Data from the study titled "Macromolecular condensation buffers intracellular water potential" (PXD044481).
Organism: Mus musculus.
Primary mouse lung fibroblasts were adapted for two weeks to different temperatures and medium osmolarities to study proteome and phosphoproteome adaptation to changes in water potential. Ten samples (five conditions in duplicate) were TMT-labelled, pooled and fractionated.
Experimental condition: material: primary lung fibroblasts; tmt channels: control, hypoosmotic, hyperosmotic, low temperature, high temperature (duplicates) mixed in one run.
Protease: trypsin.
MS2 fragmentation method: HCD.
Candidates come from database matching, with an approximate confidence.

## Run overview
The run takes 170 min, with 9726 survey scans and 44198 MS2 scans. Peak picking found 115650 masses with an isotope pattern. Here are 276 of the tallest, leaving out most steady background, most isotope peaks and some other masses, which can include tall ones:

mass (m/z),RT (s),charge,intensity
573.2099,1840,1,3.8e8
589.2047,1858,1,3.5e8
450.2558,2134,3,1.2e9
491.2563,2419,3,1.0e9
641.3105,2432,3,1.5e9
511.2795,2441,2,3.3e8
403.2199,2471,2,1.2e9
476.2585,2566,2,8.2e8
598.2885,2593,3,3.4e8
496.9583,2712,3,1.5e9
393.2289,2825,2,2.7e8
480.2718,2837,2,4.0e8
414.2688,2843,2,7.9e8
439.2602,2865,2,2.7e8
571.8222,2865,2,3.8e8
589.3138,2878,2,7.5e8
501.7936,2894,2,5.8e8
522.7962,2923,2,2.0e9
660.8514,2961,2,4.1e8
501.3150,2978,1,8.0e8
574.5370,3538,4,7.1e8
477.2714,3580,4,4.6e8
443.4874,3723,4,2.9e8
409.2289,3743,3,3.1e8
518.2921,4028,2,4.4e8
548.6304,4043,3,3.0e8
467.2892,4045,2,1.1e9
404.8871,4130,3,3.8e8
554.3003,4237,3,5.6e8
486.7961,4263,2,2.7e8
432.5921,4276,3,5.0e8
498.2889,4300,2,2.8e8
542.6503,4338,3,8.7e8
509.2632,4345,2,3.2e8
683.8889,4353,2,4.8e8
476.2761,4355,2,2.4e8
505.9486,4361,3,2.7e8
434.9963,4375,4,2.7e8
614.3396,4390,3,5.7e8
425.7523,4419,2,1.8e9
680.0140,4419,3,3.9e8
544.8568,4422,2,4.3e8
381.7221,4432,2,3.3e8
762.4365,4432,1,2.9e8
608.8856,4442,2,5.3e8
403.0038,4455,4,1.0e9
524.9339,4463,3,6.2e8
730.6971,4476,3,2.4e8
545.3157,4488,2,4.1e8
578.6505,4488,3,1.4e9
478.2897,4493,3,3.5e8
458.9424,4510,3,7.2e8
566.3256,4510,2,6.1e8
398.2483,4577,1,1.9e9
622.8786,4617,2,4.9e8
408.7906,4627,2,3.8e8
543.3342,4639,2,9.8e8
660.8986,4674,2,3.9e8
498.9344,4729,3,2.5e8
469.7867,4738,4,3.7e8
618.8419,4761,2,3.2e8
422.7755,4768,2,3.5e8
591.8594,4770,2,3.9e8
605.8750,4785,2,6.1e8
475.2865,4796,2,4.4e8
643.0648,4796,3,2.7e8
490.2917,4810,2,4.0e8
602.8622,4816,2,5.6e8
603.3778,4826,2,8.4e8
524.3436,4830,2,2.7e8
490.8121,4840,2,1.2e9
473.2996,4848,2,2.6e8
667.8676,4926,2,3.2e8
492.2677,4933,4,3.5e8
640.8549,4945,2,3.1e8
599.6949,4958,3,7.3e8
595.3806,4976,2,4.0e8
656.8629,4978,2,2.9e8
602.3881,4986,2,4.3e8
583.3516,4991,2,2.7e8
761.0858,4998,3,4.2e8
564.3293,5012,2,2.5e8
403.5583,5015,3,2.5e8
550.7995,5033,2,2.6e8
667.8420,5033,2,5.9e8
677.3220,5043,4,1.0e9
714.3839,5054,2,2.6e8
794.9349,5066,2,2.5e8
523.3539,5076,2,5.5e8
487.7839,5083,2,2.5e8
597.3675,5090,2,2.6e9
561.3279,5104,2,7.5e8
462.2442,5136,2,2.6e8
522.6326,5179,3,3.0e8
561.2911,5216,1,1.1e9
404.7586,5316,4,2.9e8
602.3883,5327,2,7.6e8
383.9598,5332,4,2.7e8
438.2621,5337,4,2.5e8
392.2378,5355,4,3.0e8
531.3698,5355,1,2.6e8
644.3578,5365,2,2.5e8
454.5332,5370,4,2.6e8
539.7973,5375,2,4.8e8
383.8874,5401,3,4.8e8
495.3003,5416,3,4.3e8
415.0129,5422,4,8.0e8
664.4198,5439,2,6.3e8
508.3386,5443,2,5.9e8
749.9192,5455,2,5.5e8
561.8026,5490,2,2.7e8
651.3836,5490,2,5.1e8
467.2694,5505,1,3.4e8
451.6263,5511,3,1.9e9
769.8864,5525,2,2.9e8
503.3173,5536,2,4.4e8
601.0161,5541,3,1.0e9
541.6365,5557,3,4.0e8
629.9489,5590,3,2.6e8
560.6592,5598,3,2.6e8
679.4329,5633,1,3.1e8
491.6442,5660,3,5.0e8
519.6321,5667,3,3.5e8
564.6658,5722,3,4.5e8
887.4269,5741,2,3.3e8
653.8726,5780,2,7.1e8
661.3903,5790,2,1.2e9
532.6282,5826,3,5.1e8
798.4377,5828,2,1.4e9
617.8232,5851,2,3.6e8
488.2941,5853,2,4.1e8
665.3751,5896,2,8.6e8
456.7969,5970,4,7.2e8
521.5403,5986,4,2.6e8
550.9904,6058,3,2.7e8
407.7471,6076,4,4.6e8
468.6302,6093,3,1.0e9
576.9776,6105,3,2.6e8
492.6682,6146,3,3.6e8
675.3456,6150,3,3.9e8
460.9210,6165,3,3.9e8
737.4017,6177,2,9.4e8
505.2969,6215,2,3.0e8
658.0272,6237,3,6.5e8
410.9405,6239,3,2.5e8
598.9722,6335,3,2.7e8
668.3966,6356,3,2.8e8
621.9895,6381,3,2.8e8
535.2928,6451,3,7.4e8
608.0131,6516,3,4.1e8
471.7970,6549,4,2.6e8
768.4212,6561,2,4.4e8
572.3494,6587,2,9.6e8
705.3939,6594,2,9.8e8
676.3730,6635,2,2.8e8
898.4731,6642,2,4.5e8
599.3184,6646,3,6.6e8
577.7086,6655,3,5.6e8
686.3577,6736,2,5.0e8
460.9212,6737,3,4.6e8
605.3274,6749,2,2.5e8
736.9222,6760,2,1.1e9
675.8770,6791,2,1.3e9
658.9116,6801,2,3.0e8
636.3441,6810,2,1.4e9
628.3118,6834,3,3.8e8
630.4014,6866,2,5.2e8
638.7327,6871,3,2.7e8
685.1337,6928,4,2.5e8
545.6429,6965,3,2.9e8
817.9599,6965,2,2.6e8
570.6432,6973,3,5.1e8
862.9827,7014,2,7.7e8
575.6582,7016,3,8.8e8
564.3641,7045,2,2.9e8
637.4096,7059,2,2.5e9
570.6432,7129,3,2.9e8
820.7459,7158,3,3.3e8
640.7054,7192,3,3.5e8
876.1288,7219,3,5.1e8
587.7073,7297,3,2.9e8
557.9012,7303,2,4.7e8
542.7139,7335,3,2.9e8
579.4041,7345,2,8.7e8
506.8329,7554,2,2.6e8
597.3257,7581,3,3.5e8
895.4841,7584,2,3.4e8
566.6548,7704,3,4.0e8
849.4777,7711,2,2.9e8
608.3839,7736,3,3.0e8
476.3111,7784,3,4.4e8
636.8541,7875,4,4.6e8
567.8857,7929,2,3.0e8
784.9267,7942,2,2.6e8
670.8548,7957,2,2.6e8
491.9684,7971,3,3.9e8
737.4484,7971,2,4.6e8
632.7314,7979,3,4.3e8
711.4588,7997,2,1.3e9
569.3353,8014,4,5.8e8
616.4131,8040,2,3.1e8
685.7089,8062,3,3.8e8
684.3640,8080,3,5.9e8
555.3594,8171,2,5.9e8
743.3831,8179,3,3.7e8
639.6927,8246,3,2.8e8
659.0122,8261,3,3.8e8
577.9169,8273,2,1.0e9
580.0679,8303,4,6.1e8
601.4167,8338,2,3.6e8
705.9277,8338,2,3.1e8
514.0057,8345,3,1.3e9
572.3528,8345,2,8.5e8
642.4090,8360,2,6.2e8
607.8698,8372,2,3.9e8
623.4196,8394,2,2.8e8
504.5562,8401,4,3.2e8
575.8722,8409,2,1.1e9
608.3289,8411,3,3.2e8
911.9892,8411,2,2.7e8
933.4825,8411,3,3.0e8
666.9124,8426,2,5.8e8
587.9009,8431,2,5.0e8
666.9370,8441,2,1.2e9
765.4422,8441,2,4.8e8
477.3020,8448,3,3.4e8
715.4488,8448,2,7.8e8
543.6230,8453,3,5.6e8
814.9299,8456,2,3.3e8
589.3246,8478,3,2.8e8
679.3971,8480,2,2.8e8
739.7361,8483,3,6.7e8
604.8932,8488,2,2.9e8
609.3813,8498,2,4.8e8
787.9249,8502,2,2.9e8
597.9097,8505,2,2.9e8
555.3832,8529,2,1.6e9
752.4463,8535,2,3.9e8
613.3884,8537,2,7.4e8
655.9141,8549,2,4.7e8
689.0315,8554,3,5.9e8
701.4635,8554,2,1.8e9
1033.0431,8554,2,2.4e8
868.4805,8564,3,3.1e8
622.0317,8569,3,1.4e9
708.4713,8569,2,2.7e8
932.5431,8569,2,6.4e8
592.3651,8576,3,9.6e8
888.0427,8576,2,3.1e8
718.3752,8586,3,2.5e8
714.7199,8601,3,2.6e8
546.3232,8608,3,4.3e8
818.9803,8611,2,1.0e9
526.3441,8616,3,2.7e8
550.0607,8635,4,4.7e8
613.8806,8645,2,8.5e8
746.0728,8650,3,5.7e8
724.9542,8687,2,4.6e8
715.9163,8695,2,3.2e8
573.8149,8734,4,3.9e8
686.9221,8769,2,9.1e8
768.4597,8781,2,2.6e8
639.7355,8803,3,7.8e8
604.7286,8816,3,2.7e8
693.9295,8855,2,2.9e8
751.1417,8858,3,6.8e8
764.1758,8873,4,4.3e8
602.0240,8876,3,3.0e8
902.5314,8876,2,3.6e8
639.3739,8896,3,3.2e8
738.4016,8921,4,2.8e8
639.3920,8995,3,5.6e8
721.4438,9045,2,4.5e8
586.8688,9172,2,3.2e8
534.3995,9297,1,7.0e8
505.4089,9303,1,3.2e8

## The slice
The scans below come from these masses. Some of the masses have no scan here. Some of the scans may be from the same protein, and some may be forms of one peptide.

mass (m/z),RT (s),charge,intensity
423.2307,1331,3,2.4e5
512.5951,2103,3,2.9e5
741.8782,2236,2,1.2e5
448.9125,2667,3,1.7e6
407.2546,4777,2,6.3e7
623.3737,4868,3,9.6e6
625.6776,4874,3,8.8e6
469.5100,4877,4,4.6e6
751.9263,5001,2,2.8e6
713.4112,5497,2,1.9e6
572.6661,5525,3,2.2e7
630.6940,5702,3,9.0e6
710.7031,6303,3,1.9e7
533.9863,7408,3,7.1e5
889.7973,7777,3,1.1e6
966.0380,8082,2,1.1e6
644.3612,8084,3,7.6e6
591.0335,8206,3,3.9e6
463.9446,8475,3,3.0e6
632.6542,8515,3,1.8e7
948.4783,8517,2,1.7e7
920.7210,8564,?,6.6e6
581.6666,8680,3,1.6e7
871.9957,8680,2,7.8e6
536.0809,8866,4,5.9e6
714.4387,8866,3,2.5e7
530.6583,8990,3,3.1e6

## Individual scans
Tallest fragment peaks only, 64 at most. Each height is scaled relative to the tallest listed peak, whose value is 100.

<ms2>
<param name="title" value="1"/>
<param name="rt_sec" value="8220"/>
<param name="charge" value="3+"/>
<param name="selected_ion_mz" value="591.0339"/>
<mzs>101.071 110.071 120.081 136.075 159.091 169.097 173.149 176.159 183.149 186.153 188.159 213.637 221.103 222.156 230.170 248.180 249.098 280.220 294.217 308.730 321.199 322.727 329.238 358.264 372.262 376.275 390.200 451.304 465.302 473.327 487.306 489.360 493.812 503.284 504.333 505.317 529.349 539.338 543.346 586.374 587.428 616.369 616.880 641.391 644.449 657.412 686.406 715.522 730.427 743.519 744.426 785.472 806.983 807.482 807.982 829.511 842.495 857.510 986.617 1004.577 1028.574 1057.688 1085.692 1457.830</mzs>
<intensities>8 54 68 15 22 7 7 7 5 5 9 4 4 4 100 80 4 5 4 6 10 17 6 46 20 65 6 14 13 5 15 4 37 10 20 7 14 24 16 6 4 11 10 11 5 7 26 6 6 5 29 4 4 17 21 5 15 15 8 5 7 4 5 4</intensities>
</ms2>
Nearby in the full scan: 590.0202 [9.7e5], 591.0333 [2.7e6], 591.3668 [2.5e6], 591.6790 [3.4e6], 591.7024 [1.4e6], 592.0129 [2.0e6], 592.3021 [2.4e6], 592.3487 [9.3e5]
Match: [TMT6plex]-K[TMT6plex]GVWGVFYK[TMT6plex]
Match confidence: 0.99
Other contenders: none found
From: Protein kish-B (Tmem167b, Q80X45)
Peaks accounted for:
120.08 → imm F
136.08 → imm Y
159.09 → imm W
230.17 → intact tag
294.22 → b1^2
322.73 → b2^2
358.26 → y1-H2O
372.26 → b3^2
376.28 → y1
465.30 → b4^2
493.81 → b5^2
539.34 → y2
543.35 → b6^2
587.43 → b1
616.88 → b7^2
644.45 → b2
686.41 → y3
715.52 → a3
743.52 → b3
785.47 → y4
842.50 → y5
986.62 → b5
1028.57 → y6
1057.69 → a6
1085.69 → b6
Probable second peptide in the scan: [TMT6plex]-C[Carbamidomethyl]LLAGLFQHQK[TMT6plex] [z=3] - b2 503.28, y2 504.33, b3 616.37, y3 641.39, b5 744.43, b6 857.51, b7 1004.58

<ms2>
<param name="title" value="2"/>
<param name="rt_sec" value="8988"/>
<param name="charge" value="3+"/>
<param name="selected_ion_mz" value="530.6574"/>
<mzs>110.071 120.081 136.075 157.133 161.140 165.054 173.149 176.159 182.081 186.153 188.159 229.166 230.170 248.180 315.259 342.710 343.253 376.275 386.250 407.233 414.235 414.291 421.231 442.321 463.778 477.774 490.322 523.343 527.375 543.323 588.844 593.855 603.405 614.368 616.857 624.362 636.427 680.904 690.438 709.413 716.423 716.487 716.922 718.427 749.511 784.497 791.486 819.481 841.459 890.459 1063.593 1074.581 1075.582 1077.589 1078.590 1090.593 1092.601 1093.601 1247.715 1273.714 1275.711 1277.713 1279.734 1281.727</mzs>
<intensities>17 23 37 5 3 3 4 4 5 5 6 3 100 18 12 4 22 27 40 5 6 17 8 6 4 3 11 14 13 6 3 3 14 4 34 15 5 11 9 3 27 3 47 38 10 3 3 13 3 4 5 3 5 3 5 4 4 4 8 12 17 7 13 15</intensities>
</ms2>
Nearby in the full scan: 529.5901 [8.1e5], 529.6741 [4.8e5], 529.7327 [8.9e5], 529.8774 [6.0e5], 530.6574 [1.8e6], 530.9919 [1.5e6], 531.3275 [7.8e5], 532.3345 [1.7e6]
Match: [TMT6plex]-IAIYELLFK[TMT6plex] plus a sodium ion in place of a proton (+21.982 Da), site not determined
Match confidence: 0.90
Other contenders: none found
From: Small ribosomal subunit protein eS10 (Rps10, P63325)
Peaks accounted for:
120.08 → imm F
136.08 → imm Y
230.17 → intact tag
315.26 → a1
343.25 → b1
376.28 → y1
414.29 → b2
523.34 → y2
527.38 → b3
588.84 → y7^2
624.36 → y8^2
636.43 → y3
690.44 → b4
749.51 → y4
841.46 → b5
1063.59 → y6
1247.72 → y8

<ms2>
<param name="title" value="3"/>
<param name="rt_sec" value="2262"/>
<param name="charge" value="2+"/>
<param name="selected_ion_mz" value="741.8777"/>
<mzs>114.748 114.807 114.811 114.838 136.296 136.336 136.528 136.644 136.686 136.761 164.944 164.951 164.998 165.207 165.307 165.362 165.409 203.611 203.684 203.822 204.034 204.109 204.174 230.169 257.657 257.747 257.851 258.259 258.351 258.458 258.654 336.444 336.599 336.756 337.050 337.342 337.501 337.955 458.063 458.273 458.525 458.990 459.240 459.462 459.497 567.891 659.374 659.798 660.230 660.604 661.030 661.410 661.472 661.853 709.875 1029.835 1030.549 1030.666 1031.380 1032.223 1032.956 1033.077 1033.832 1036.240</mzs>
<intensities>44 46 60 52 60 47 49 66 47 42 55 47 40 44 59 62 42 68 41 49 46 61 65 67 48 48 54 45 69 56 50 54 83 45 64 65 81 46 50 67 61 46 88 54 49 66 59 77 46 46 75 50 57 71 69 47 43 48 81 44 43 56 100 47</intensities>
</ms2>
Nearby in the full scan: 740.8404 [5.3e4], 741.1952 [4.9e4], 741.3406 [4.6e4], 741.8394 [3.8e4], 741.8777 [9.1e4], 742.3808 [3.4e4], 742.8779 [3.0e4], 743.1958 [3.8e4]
Match: no peptide assigned

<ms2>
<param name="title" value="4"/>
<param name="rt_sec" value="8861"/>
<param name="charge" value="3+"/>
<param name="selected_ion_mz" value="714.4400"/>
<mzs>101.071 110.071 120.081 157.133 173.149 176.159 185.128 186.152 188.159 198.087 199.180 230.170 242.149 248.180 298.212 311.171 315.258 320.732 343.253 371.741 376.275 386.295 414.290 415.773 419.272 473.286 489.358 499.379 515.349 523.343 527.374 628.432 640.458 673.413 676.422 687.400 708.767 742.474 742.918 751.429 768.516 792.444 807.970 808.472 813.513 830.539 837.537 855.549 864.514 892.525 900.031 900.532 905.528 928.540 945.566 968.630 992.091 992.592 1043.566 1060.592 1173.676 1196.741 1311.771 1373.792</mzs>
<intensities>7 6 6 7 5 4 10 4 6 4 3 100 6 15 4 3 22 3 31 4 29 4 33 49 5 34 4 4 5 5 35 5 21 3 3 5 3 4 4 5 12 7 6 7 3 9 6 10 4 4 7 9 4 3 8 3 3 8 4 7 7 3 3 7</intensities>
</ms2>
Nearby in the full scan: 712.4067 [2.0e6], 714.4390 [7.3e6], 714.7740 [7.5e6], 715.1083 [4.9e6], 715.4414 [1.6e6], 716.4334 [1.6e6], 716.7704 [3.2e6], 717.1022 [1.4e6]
Match: [TMT6plex]-IALLQSLLDDANLRK[TMT6plex]
Match confidence: 0.99
Other contenders: none found
From: Protein Hook homolog 3 (Hook3, Q8BUK6)
Peaks accounted for:
101.07 → imm Q
157.13 → internal AL-CO
185.13 → internal AL
230.17 → intact tag
242.15 → internal LQ
298.21 → internal ALL
315.26 → a1
343.25 → b1
371.74 → y4-NH3^2
376.28 → y1
386.30 → a2
414.29 → b2
415.77 → y5^2
473.29 → y6^2
499.38 → a3
515.35 → y2-NH3
527.37 → b3
628.43 → y3-NH3
640.46 → b4
687.40 → y10^2
708.77 → precursor-NH3^3
742.47 → y4-NH3
742.92 → y11-NH3^2
751.43 → y11^2
768.52 → b5
807.97 → y12^2
808.47 → y12^2 iso1
813.51 → y5-NH3
830.54 → y5
837.54 → b6-H2O
855.55 → b6
864.51 → y13^2
900.03 → y14^2
900.53 → y14^2 iso1
928.54 → y6-NH3
945.57 → y6
968.63 → b7
1043.57 → y7-NH3
1060.59 → y7
1173.68 → y8
1196.74 → b9
1311.77 → b10
1373.79 → y10

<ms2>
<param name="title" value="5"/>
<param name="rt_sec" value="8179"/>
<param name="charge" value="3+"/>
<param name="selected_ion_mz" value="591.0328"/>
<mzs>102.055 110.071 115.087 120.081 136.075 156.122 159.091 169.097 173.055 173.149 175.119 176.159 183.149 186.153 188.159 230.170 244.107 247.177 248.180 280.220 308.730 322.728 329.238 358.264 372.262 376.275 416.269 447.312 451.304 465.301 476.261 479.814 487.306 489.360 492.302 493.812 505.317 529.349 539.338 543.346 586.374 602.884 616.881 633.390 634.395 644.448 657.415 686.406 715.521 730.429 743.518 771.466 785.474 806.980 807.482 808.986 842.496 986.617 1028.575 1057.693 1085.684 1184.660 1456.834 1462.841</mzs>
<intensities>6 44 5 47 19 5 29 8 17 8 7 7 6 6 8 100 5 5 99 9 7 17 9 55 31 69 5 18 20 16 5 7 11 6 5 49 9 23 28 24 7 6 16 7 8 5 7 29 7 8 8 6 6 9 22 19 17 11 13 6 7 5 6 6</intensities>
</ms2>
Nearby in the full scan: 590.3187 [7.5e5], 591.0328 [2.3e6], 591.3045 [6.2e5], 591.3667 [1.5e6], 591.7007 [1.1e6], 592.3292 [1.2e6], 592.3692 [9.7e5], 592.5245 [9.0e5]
The same precursor as scan 1. The peaks in common include that scan's b6^2, b7^2, y1, y2, y3, y4, y5 and y6.
Match: [TMT6plex]-K[TMT6plex]GVWGVFYK[TMT6plex]
Match confidence: 0.99
Other contenders: none found
From: Protein kish-B (Tmem167b, Q80X45)
Peaks accounted for:
120.08 → imm F
136.08 → imm Y
159.09 → imm W
230.17 → intact tag
244.11 → internal WG
322.73 → b2^2
358.26 → y1-H2O
372.26 → b3^2
376.28 → y1
465.30 → b4^2
493.81 → b5^2
539.34 → y2
543.35 → b6^2
616.88 → b7^2
644.45 → b2
686.41 → y3
715.52 → a3
743.52 → b3
785.47 → y4
842.50 → y5
986.62 → b5
1028.58 → y6
1057.69 → a6
1085.68 → b6
1184.66 → y8

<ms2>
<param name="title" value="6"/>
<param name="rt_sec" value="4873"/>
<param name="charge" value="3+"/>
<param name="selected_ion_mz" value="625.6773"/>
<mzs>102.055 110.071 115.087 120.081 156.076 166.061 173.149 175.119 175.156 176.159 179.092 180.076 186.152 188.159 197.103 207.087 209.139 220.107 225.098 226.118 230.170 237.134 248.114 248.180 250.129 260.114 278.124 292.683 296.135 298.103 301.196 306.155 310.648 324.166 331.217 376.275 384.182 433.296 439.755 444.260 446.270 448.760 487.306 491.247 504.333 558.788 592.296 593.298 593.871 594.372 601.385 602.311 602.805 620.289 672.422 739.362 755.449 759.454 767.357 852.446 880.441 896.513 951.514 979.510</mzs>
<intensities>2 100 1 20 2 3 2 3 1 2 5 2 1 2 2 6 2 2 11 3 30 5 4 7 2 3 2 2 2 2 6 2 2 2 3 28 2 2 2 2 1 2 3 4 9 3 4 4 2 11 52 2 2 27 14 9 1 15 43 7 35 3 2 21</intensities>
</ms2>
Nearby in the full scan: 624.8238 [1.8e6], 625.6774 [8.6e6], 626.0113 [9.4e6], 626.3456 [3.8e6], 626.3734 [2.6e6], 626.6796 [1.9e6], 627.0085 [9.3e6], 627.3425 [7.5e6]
Match: [TMT6plex]-TC[Carbamidomethyl]EFIVHSAPQK[TMT6plex]
Match confidence: 0.99
Other contenders: none found
From: Vacuolar protein sorting-associated protein 26C (Vps26c, O35075)
Peaks accounted for:
102.06 → imm E
110.07 → imm H
120.08 → imm F
197.10 → internal HS-CO
207.09 → internal HS-H2O
209.14 → internal VH-CO
225.10 → internal HS
226.12 → internal PQ
230.17 → intact tag
237.13 → internal VH
278.12 → internal HSA-H2O
292.68 → y3-NH3^2
296.14 → internal HSA
301.20 → y3^2
306.16 → internal VHS-H2O
324.17 → internal VHS
331.22 → b1
376.28 → y1
439.76 → y6-H2O^2
448.76 → y6^2
487.31 → y2-NH3
491.25 → b2
504.33 → y2
558.79 → b7^2
592.30 → a3
593.30 → b8-H2O^2
601.39 → y3
620.29 → b3
672.42 → y4
739.36 → a4
759.45 → y5
767.36 → b4
852.45 → a5
880.44 → b5
896.51 → y6
951.51 → a6
979.51 → b6

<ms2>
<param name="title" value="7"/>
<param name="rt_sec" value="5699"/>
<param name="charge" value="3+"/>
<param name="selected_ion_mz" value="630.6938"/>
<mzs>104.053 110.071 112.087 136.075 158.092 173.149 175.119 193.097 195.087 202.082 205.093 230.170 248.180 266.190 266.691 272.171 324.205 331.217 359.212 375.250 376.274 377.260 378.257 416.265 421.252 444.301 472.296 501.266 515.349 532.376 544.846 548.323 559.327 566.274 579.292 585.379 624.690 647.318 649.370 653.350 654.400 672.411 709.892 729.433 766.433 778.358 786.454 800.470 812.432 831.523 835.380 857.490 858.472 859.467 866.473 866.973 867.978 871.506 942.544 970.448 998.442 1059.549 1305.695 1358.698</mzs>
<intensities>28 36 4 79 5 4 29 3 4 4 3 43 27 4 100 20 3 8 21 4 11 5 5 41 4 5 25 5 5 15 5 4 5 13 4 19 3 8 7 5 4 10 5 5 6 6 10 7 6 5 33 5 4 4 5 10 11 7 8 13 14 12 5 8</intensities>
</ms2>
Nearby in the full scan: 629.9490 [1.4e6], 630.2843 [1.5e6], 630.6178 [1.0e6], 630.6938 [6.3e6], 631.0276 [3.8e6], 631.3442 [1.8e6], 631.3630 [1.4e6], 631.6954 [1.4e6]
Match: [TMT6plex]-EILSK[TMT6plex]LWDELW
Match confidence: 0.90
Other contenders: none found
From: GTPase IMAP family member 9 (Gimap9, G3X987)
Peaks accounted for:
205.09 → y1
230.17 → intact tag
331.22 → a1
359.21 → b1
444.30 → a2
472.30 → b2
585.38 → b3
624.69 → precursor-H2O^3
653.35 → y8^2
654.40 → b4-H2O
672.41 → b4
709.89 → y9^2
766.43 → y10^2
1305.70 → y8
Probable second peptide in the scan: [TMT6plex]-TIDLGAAAHYTGDK[TMT6plex] [z=3] - y1 376.27, y3 548.32, b3 559.33, y4 649.37, b5 729.43, b6 800.47, y5 812.43, b7 871.51, b8 942.54

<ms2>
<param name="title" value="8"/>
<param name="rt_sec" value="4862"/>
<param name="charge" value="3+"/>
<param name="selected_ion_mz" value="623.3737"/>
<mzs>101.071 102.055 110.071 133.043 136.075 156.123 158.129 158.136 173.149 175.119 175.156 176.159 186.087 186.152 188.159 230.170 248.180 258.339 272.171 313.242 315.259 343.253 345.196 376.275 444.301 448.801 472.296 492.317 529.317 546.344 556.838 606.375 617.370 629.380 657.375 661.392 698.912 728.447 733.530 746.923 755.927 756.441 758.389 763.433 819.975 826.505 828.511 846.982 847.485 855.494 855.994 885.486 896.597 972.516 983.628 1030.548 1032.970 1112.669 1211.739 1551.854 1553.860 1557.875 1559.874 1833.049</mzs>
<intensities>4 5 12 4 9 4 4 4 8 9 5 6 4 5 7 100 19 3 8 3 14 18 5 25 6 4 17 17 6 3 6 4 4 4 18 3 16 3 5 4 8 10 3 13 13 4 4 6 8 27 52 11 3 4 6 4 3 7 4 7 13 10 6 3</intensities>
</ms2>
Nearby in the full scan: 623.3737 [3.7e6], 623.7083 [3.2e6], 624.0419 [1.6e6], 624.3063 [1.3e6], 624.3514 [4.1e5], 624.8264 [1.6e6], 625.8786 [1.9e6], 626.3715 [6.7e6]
Match: [TMT6plex]-LEGQVESYK[TMT6plex]K[TMT6plex]
Match confidence: 0.99
Other contenders: none found
From: Protein Hook homolog 3 (Hook3, Q8BUK6)
Peaks accounted for:
101.07 → imm Q
102.06 → imm E
136.08 → imm Y
230.17 → intact tag
315.26 → a1
343.25 → b1
376.28 → y1
444.30 → a2
448.80 → y3^2
472.30 → b2
492.32 → y4^2
529.32 → b3
556.84 → y5^2
606.38 → y6^2
617.37 → precursor-H2O^3
629.38 → a4
657.38 → b4
661.39 → y7-H2O^2
698.91 → y8^2
728.45 → a5
733.53 → y2
746.92 → b9^2
756.44 → b5
763.43 → y9^2
885.49 → b6
896.60 → y3
972.52 → b7
983.63 → y4
1112.67 → y5
1211.74 → y6

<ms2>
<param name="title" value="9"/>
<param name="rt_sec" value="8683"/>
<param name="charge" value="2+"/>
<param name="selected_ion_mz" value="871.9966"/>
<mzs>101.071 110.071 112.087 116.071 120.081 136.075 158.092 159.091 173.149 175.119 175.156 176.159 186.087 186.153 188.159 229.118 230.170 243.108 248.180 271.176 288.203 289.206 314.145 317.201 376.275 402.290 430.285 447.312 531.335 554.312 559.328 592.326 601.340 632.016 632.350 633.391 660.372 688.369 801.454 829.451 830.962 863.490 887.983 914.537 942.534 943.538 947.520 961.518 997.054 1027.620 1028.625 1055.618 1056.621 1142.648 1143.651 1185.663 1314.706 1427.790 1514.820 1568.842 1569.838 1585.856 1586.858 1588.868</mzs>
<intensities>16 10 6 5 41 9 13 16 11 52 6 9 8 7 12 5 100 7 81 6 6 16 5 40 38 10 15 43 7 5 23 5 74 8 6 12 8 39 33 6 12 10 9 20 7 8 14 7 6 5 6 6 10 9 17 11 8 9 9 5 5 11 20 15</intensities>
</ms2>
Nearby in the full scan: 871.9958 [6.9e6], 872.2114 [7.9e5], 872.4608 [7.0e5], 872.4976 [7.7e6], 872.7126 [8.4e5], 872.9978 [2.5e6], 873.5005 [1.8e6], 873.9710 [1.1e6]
Match: [TMT6plex]-SLEELLLDANQLR
Match confidence: 0.99
Other contenders: none found
From: Protein scribble homolog (Scrib, Q80U72) (or a close relative)
Peaks accounted for:
101.07 → imm Q
112.09 → imm R-NH3
158.09 → y1-NH3
175.12 → y1
230.17 → intact tag
271.18 → y2-NH3
288.20 → y2
289.21 → a1
314.15 → internal ANQ
317.20 → b1
402.29 → a2
430.29 → b2
531.34 → a3
559.33 → b3
601.34 → y5
660.37 → a4
688.37 → b4
801.45 → b5
829.45 → y7
914.54 → b6
942.53 → y8
943.54 → y8 iso1
1027.62 → b7
1028.63 → b7 iso1
1055.62 → y9
1142.65 → b8

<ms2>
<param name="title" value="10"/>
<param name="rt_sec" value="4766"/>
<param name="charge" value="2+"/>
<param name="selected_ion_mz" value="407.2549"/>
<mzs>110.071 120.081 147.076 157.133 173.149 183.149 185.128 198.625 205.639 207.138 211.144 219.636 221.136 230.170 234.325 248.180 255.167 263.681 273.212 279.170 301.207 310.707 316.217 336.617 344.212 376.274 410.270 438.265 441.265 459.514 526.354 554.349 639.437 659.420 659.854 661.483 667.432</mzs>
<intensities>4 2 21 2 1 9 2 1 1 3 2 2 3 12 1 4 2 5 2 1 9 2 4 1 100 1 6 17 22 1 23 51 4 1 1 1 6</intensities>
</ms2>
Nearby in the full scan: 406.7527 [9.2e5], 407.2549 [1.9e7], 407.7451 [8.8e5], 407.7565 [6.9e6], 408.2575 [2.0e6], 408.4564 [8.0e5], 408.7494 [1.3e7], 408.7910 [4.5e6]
Match: no peptide assigned

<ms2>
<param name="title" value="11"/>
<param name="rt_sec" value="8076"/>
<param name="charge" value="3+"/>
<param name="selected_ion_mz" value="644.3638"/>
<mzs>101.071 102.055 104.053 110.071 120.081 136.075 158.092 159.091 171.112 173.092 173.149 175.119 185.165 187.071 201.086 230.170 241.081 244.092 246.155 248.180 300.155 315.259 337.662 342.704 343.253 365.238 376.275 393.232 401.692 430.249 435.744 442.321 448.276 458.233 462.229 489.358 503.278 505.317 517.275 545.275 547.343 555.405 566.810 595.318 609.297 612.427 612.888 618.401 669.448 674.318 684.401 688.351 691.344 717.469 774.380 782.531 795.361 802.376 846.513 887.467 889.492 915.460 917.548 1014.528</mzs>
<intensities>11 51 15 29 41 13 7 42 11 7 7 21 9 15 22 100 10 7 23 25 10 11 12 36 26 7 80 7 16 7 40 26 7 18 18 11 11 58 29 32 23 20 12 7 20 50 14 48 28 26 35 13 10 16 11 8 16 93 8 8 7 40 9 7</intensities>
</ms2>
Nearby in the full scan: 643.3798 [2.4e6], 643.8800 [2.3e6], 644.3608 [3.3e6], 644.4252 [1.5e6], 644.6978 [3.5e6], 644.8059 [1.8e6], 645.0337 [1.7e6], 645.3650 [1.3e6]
Match: [TMT6plex]-EADEQLVAEVIEK[TMT6plex]
Match confidence: 0.99
Other contenders: none found
From: Transforming acidic coiled-coil-containing protein 1 (Tacc1, Q6Y685)
Peaks accounted for:
101.07 → imm Q
102.06 → imm E
230.17 → intact tag
300.16 → internal VAE
376.28 → y1
430.25 → b2
505.32 → y2
517.28 → a3
545.28 → b3
618.40 → y3
674.32 → b4
717.47 → y4
774.38 → a5
802.38 → b5
846.51 → y5
887.47 → a6
915.46 → b6
917.55 → y6
1014.53 → b7

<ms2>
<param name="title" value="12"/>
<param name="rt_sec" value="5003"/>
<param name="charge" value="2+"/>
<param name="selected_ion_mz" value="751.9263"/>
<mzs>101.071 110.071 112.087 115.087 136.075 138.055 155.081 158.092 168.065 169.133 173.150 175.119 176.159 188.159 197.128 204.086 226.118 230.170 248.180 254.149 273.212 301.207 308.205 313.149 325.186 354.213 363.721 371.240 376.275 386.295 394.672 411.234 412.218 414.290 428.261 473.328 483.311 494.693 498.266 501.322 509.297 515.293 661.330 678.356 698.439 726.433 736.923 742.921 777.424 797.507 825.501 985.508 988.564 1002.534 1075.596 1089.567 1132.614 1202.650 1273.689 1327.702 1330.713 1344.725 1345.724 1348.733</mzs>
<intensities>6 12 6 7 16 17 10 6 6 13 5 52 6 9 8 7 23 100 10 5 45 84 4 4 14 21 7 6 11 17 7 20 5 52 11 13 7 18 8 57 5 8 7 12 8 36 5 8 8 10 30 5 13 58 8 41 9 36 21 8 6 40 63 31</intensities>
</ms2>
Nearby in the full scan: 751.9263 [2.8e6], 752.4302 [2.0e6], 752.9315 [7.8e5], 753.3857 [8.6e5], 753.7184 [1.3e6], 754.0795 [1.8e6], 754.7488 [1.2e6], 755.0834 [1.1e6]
Match: [TMT6plex]-ALSPQVYSGPVR
Match confidence: 0.99
Other contenders: none found
From: Protein mono-ADP-ribosyltransferase PARP3 (Parp3, Q3ULW8)
Peaks accounted for:
101.07 → imm Q
112.09 → imm R-NH3
136.08 → imm Y
155.08 → internal GP
158.09 → y1-NH3
169.13 → internal PV-CO
175.12 → y1
197.13 → internal PV
226.12 → internal PQ
230.17 → intact tag
254.15 → internal GPV
273.21 → a1
301.21 → b1
313.15 → internal SPQ
325.19 → internal PQV
354.21 → y3-NH3
371.24 → y3
386.30 → a2
411.23 → y4-NH3
412.22 → internal SPQV
414.29 → b2
428.26 → y4
473.33 → a3
483.31 → b3-H2O
498.27 → y5-NH3
501.32 → b3
515.29 → y5
661.33 → y6-NH3
678.36 → y6
698.44 → a5
726.43 → b5
742.92 → precursor-H2O^2
777.42 → y7
797.51 → a6
825.50 → b6
985.51 → y9-NH3
988.56 → b7
1002.53 → y9
1075.60 → b8
1089.57 → y10
1132.61 → b9
1202.65 → y11

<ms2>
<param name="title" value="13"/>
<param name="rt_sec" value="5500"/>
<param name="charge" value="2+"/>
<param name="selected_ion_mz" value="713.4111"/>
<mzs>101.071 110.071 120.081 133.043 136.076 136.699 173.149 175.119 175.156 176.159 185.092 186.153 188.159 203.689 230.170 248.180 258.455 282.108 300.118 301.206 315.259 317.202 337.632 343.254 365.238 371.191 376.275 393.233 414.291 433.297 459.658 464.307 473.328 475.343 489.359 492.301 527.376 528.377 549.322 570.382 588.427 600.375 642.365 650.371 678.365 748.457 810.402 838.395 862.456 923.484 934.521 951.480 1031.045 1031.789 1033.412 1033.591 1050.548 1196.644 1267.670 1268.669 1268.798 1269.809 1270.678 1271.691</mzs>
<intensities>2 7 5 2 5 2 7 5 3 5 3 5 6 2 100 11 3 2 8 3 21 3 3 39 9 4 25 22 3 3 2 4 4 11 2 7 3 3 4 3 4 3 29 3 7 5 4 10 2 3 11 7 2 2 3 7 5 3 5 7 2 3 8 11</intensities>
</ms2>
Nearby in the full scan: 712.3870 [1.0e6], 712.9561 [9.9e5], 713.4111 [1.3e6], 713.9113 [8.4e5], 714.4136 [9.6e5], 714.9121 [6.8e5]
Match: [TMT6plex]-YVGEC[Carbamidomethyl]IVK[TMT6plex]
Match confidence: 0.99
Other contenders: none found
From: Transforming acidic coiled-coil-containing protein 3 (Tacc3, Q9JJ11)
Peaks accounted for:
133.04 → imm C(cam)
136.08 → imm Y
230.17 → intact tag
365.24 → a1
376.28 → y1
393.23 → b1
464.31 → a2
475.34 → y2
492.30 → b2
549.32 → b3
588.43 → y3
650.37 → a4
678.37 → b4
748.46 → y4
810.40 → a5
838.40 → b5
923.48 → a6
934.52 → y6
951.48 → b6
1033.59 → y7
1050.55 → b7

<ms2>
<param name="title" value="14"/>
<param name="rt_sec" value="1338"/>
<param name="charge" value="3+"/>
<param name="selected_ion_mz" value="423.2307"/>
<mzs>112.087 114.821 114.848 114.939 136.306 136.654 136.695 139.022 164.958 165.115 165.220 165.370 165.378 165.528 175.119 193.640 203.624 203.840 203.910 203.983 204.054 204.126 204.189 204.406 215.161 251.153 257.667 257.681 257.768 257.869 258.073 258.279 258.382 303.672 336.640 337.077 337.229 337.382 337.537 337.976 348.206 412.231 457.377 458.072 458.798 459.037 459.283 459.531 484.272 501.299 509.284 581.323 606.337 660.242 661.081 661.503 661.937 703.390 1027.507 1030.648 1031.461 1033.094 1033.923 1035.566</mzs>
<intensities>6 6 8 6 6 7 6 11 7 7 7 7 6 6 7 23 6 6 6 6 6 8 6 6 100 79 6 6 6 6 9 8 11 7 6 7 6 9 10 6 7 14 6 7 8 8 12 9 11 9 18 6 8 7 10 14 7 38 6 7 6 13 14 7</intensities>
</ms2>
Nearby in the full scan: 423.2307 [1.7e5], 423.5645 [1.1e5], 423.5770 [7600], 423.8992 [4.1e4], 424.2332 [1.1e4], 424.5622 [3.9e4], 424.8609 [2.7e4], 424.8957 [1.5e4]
Match: [TMT6plex]-RDPPPPGM[Oxidation]R
Match confidence: 0.95
Other contenders: none found
From: Protein scribble homolog (Scrib, Q80U72)
Peaks accounted for:
112.09 → imm R-NH3
175.12 → y1
193.64 → b1^2
251.15 → b2^2
348.21 → b4^2
412.23 → y4-CH4SO
484.27 → b2-NH3
501.30 → b2
509.28 → y5-CH4SO
581.32 → b3-NH3
606.34 → y6-CH4SO
703.39 → y7-CH4SO

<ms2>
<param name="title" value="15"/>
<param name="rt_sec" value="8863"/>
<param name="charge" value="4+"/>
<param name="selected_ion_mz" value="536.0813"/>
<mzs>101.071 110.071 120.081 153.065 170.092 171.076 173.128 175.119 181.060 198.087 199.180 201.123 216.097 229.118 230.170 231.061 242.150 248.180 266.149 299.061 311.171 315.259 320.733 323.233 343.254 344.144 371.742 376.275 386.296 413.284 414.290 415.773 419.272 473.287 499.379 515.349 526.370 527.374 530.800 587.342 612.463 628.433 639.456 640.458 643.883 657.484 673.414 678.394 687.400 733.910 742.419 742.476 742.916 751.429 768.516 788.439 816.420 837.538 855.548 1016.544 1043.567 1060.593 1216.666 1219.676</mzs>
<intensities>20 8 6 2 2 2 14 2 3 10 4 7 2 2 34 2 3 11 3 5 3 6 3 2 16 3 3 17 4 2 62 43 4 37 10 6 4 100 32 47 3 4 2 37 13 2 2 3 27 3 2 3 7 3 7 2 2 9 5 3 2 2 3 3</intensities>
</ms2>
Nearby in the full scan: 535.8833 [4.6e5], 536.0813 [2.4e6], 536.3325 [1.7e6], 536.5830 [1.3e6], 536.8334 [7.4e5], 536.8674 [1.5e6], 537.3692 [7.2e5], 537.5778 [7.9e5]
Same neutral mass as scan 4, at another charge and at about the same time. Shared peaks include that scan's b5, b6, y1, y5^2, y6^2, y7, y10^2 and y11^2.
Match: [TMT6plex]-IALLQSLLDDANLRK[TMT6plex]
Match confidence: 0.99
Other contenders: none found
From: Protein Hook homolog 3 (Hook3, Q8BUK6)
Peaks accounted for:
101.07 → imm Q
173.13 → internal SL-CO
198.09 → internal QS-H2O
201.12 → internal SL
216.10 → internal QS
229.12 → internal LD
230.17 → intact tag
231.06 → internal DD
242.15 → internal LQ
315.26 → a1
323.23 → y3^2
343.25 → b1
344.14 → internal LDD
371.74 → y4-NH3^2
376.28 → y1
386.30 → a2
414.29 → b2
415.77 → y5^2
473.29 → y6^2
499.38 → a3
515.35 → y2-NH3
527.37 → b3
530.80 → y7^2
587.34 → y8^2
612.46 → a4
628.43 → y3-NH3
640.46 → b4
643.88 → y9^2
678.39 → y10-H2O^2
687.40 → y10^2
742.42 → y11-H2O^2
742.48 → y4-NH3
742.92 → y11-NH3^2
751.43 → y11^2
768.52 → b5
837.54 → b6-H2O
855.55 → b6
1043.57 → y7-NH3
1060.59 → y7

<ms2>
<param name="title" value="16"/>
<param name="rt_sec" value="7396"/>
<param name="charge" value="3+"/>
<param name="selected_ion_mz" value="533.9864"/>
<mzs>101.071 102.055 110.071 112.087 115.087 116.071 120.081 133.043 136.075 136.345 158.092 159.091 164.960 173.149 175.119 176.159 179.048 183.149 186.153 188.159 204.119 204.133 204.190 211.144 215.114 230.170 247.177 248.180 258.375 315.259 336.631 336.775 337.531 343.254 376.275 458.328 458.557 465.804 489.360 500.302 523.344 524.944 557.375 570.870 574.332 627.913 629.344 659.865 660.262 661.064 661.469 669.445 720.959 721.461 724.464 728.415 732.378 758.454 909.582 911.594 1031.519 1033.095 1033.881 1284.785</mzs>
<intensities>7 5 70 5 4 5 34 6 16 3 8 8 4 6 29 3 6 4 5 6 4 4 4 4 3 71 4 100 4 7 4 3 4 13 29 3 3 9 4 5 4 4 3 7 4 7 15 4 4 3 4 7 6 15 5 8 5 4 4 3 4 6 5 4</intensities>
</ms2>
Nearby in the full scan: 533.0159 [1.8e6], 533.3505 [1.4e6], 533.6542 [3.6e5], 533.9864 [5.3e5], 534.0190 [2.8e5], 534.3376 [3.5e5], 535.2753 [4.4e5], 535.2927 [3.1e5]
Match: [TMT6plex]-AQAEVLALQASLR at M+1
Match confidence: 0.70
Other contenders: none found
From: Transforming acidic coiled-coil-containing protein 3 (Tacc3, Q9JJ11), if the peptide is right
Peaks accounted for:
101.07 → imm Q
102.06 → imm E
112.09 → imm R-NH3
158.09 → y1-NH3
175.12 → y1
230.17 → intact tag
500.30 → b3
574.33 → y5
629.34 → b4
728.42 → b5
758.45 → y7

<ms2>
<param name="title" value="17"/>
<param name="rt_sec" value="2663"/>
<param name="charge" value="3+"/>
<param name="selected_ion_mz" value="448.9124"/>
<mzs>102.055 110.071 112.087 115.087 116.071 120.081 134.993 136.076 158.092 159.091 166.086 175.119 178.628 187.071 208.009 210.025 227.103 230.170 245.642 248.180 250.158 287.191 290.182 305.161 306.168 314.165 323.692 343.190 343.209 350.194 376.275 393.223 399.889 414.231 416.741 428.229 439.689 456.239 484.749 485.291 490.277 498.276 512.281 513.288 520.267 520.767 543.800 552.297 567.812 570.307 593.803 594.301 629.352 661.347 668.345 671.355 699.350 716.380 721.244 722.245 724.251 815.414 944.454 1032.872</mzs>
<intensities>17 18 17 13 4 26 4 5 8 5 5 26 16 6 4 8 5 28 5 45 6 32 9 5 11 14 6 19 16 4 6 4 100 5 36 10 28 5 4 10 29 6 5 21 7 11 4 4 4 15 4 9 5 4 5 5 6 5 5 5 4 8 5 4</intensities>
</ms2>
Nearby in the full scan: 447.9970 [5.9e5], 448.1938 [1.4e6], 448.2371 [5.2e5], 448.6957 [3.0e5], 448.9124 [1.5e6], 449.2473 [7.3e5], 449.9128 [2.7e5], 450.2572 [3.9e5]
Match: [TMT6plex]-GPEGERPARF
Match confidence: 0.99
Other contenders: none found
From: Small ribosomal subunit protein eS10 (Rps10, P63325)
Peaks accounted for:
102.06 → imm E
112.09 → imm R-NH3
120.08 → imm F
166.09 → y1
230.17 → intact tag
245.64 → y4^2
287.19 → b1
305.16 → y2-NH3
323.69 → y5^2
393.22 → y3
428.23 → b6^2
485.29 → a3
490.28 → y4
513.29 → b3
520.77 → y9-H2O^2
552.30 → b4-H2O
570.31 → b4
629.35 → y5-NH3
671.36 → a5
699.35 → b5
815.41 → y7-NH3
944.45 → y8-NH3

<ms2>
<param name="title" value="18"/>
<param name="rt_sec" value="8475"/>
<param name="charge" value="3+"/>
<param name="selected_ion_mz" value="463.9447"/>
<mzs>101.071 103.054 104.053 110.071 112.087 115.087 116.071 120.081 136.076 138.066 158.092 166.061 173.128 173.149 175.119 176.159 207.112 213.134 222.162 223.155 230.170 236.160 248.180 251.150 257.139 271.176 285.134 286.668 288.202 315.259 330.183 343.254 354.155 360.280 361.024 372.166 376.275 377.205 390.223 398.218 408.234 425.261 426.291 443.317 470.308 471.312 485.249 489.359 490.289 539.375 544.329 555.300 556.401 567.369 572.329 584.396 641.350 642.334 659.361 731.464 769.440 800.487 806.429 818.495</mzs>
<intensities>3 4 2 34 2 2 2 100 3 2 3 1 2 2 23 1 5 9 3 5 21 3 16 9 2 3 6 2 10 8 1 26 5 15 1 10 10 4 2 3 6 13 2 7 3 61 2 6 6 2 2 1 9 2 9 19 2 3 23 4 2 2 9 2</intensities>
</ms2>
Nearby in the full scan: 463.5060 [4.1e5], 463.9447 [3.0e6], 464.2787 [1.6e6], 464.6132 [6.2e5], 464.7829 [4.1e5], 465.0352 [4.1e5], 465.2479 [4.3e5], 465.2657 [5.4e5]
Match: [TMT6plex]-LQLFSFHLR
Match confidence: 0.99
Other contenders: none found
From: Interferon-activable protein 202 (Ifi202, Q9R002)
Peaks accounted for:
101.07 → imm Q
110.07 → imm H
112.09 → imm R-NH3
120.08 → imm F
158.09 → y1-NH3
175.12 → y1
213.13 → y3^2
223.16 → internal HL-CO
230.17 → intact tag
251.15 → internal HL
257.14 → internal FH-CO
271.18 → y2-NH3
285.13 → internal FH
286.67 → y4^2
288.20 → y2
315.26 → a1
330.18 → y5^2
343.25 → b1
354.16 → internal SFH-H2O
372.17 → internal SFH
398.22 → internal FHL
408.23 → y3-NH3
425.26 → y3
443.32 → a2
471.31 → b2
485.25 → internal SFHL
555.30 → y4-NH3
556.40 → a3
567.37 → b3-NH3
572.33 → y4
584.40 → b3
641.35 → y5-H2O
642.33 → y5-NH3
659.36 → y5
731.46 → b4
800.49 → b5-H2O
806.43 → y6
818.50 → b5

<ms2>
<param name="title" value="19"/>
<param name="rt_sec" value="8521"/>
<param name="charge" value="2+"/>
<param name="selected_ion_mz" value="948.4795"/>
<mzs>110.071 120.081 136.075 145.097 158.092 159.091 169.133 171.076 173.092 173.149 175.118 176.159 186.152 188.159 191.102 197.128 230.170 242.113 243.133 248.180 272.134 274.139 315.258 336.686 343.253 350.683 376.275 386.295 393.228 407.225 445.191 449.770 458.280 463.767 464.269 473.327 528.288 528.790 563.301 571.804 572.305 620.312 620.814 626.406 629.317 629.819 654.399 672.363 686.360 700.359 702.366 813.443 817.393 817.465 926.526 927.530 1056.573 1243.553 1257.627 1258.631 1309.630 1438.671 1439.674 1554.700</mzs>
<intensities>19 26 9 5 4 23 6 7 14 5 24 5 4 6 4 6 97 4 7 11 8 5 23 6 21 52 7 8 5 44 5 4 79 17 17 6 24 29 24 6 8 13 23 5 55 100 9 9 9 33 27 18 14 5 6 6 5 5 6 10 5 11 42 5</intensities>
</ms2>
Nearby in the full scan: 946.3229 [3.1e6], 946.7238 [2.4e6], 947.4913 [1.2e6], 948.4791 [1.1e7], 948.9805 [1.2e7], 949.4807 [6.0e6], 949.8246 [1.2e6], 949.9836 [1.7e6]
Match: [TMT6plex]-IDPVYFDDNWLNR
Match confidence: 0.99
Other contenders: none found
From: Protein Hook homolog 3 (Hook3, Q8BUK6)
Peaks accounted for:
120.08 → imm F
136.08 → imm Y
158.09 → y1-NH3
159.09 → imm W
175.12 → y1
230.17 → intact tag
272.13 → y2-NH3
315.26 → a1
343.25 → b1
458.28 → b2
626.41 → a4
654.40 → b4
702.37 → y5
817.39 → y6
817.47 → b5
1438.67 → y11

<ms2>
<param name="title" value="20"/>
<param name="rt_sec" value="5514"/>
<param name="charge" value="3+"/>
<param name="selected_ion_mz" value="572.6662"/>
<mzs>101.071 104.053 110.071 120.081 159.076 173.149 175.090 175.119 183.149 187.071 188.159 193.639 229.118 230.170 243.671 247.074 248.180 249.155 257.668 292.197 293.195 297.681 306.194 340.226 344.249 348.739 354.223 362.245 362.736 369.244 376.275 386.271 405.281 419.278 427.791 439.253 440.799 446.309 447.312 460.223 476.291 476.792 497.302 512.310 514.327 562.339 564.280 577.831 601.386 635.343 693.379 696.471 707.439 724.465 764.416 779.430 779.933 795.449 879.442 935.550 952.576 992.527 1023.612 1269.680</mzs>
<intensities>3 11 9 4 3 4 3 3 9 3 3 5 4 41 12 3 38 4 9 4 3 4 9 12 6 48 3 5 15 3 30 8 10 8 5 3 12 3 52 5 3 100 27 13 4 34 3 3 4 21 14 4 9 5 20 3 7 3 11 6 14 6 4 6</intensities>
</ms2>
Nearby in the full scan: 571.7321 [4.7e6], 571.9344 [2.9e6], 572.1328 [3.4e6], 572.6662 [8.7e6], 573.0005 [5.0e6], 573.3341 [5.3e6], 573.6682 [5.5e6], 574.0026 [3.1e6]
Match: [TMT6plex]-RQPILDAMDAK[TMT6plex]
Match confidence: 0.99
Other contenders: none found
From: Serine/threonine-protein kinase 3 (Stk3, Q9JI10)
Peaks accounted for:
101.07 → imm Q
104.05 → imm M
159.08 → internal DA-CO
187.07 → internal DA
193.64 → b1^2
229.12 → internal LD
230.17 → intact tag
247.07 → internal MD
249.16 → b2-NH3^2
257.67 → b2^2
297.68 → b3-NH3^2
306.19 → b3^2
354.22 → b4-NH3^2
362.74 → b4^2
376.28 → y1
386.27 → b1
419.28 → b5^2
439.25 → internal PILD
447.31 → y2
476.79 → b6^2
497.30 → b2-NH3
512.31 → b7^2
514.33 → b2
562.34 → y3
577.83 → b8^2
635.34 → b9^2
693.38 → y4
696.47 → a4
707.44 → b4-NH3
724.47 → b4
764.42 → y5
879.44 → y6
935.55 → b6-NH3
952.58 → b6
992.53 → y7
1023.61 → b7
1269.68 → b9

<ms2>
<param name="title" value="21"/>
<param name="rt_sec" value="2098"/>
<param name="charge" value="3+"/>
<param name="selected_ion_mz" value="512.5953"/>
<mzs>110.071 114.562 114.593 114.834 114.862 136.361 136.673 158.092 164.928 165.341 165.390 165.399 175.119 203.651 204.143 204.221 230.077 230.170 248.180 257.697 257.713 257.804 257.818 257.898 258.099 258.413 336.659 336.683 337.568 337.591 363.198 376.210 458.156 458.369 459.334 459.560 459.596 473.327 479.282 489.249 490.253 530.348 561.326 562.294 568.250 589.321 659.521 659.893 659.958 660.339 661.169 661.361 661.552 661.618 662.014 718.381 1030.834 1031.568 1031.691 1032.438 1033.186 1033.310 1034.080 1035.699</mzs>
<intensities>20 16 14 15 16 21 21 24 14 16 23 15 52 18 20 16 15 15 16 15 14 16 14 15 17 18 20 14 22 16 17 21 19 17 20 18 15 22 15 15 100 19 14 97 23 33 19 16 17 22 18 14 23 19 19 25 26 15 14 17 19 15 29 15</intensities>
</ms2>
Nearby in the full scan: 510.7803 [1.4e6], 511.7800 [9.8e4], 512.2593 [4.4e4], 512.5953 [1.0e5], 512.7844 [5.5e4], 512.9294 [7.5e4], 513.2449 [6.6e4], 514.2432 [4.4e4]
Match: none found

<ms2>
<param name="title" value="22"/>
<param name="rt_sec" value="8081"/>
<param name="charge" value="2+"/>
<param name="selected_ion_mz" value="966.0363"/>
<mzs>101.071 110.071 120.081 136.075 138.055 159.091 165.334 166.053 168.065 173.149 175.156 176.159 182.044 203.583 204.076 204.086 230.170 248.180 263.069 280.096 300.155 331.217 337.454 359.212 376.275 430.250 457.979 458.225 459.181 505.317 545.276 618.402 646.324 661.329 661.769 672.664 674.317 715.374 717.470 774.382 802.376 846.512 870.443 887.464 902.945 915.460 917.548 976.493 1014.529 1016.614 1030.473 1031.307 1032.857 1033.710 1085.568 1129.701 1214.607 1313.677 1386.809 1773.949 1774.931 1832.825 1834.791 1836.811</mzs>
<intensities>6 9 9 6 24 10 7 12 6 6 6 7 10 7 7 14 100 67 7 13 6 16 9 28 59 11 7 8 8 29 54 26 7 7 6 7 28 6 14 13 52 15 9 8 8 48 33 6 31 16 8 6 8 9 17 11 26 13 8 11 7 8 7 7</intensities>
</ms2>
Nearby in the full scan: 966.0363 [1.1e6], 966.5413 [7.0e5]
Same neutral mass as scan 11, at another charge and at about the same time. The peaks in common include scan 11's b6, b7, y1, y2, y3, y4, y5 and y6.
Match: [TMT6plex]-EADEQLVAEVIEK[TMT6plex]
Match confidence: 0.99
Other contenders: none found
From: Transforming acidic coiled-coil-containing protein 1 (Tacc1, Q6Y685)
Peaks accounted for:
101.07 → imm Q
230.17 → intact tag
300.16 → internal VAE
331.22 → a1
359.21 → b1
376.28 → y1
430.25 → b2
505.32 → y2
545.28 → b3
618.40 → y3
646.32 → a4
674.32 → b4
717.47 → y4
774.38 → a5
802.38 → b5
846.51 → y5
887.46 → a6
915.46 → b6
917.55 → y6
1014.53 → b7
1016.61 → y7
1085.57 → b8
1129.70 → y8
1214.61 → b9
1313.68 → b10
1386.81 → y10

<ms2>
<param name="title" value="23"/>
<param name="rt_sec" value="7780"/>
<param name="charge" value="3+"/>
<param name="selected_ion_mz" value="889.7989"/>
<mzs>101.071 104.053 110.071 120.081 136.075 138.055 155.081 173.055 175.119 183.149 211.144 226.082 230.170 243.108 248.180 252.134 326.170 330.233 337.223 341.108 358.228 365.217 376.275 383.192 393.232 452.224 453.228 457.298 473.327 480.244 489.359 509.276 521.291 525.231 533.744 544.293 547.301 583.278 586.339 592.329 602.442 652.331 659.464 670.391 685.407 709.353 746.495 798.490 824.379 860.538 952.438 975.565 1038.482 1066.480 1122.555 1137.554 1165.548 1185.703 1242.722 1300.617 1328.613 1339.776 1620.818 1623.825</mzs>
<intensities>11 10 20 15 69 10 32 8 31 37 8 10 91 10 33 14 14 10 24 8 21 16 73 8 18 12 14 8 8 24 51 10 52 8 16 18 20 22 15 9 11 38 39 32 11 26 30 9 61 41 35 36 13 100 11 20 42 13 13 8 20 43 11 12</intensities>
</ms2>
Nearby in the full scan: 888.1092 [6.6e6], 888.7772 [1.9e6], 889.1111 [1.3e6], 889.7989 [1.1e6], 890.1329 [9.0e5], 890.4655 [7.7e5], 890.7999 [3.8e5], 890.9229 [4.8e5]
Match: [TMT6plex]-YQMGDQNVYPGPIDNSGLLK[TMT6plex]
Match confidence: 0.99
Other contenders: none found
From: Ubiquitin carboxyl-terminal hydrolase 15 (Usp15, Q8R5H1)
Peaks accounted for:
101.07 → imm Q
104.05 → imm M
136.08 → imm Y
155.08 → internal PG
173.06 → internal GD
183.15 → internal PI-CO
211.14 → internal PI
230.17 → intact tag
243.11 → internal QN
252.13 → internal PGP
326.17 → internal PID
330.23 → y4^2
365.22 → internal PGPI
376.28 → y1
383.19 → internal GPID
393.23 → b1
480.24 → internal PGPID
489.36 → y2
521.29 → b2
602.44 → y3
652.33 → b3
659.46 → y4
670.39 → y11^2
709.35 → b4
746.50 → y5
824.38 → b5
860.54 → y6
952.44 → b6
975.57 → y7
1038.48 → a7
1066.48 → b7
1137.55 → a8
1165.55 → b8
1185.70 → y9
1242.72 → y10
1300.62 → a9
1328.61 → b9
1339.78 → y11

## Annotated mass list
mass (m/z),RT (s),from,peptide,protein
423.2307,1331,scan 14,[TMT6plex]-RDPPPPGM[Oxidation]R,Scrib
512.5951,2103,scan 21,no label,-
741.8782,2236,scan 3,no label,-
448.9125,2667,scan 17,[TMT6plex]-GPEGERPARF,Rps10
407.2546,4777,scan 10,no label,-
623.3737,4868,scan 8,[TMT6plex]-LEGQVESYK[TMT6plex]K[TMT6plex],Hook3
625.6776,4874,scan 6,[TMT6plex]-TC[Carbamidomethyl]EFIVHSAPQK[TMT6plex],Vps26c
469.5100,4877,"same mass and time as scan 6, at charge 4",[TMT6plex]-TC[Carbamidomethyl]EFIVHSAPQK[TMT6plex],Vps26c
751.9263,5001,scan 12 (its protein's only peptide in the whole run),[TMT6plex]-ALSPQVYSGPVR,Parp3 (rests on one peptide)
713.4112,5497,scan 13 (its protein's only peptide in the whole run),[TMT6plex]-YVGEC[Carbamidomethyl]IVK[TMT6plex],Tacc3 (rests on one peptide)
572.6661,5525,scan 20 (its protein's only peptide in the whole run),[TMT6plex]-RQPILDAMDAK[TMT6plex],Stk3 (rests on one peptide)
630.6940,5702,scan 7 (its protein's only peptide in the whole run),[TMT6plex]-EILSK[TMT6plex]LWDELW,Gimap9 (rests on one peptide)
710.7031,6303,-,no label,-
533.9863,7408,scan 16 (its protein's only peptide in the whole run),[TMT6plex]-AQAEVLALQASLR at M+1 (uncertain),"Tacc3, if the peptide is right (rests on one peptide)"
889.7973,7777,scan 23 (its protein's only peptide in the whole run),[TMT6plex]-YQMGDQNVYPGPIDNSGLLK[TMT6plex],Usp15 (rests on one peptide)
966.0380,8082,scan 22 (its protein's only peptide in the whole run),[TMT6plex]-EADEQLVAEVIEK[TMT6plex],Tacc1 (rests on one peptide)
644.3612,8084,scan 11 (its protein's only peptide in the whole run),[TMT6plex]-EADEQLVAEVIEK[TMT6plex],Tacc1 (rests on one peptide)
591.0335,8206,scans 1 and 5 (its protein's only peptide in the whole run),[TMT6plex]-K[TMT6plex]GVWGVFYK[TMT6plex],Tmem167b (rests on one peptide)
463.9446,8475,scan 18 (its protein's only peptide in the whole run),[TMT6plex]-LQLFSFHLR,Ifi202 (rests on one peptide)
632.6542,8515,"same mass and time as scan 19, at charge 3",[TMT6plex]-IDPVYFDDNWLNR,Hook3
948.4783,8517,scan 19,[TMT6plex]-IDPVYFDDNWLNR,Hook3
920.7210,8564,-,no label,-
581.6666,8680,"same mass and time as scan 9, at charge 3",[TMT6plex]-SLEELLLDANQLR,Scrib (or a close relative)
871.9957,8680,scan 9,[TMT6plex]-SLEELLLDANQLR,Scrib (or a close relative)
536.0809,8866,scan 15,[TMT6plex]-IALLQSLLDDANLRK[TMT6plex],Hook3
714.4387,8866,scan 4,[TMT6plex]-IALLQSLLDDANLRK[TMT6plex],Hook3
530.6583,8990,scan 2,"[TMT6plex]-IAIYELLFK[TMT6plex] and a sodium ion in place of a proton (+21.982 Da), position not fixed by the fragments",Rps10

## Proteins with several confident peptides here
- Scans 2 and 17: 2 peptides of Small ribosomal subunit protein eS10 (Rps10, P63325). These scans cover residues 9-17 and 108-117 of its 165 residues.
- Scans 4, 8, 15 and 19: 3 peptides of Protein Hook homolog 3 (Hook3, Q8BUK6). These scans cover residues 48-60, 316-325 and 489-503 of its 718 residues.
- Scans 9 and 14: 2 peptides of Protein scribble homolog (Scrib, Q80U72). These scans cover residues 37-49 and 1077-1085 of its 1665 residues. 1 of the peptides could also come from a close relative.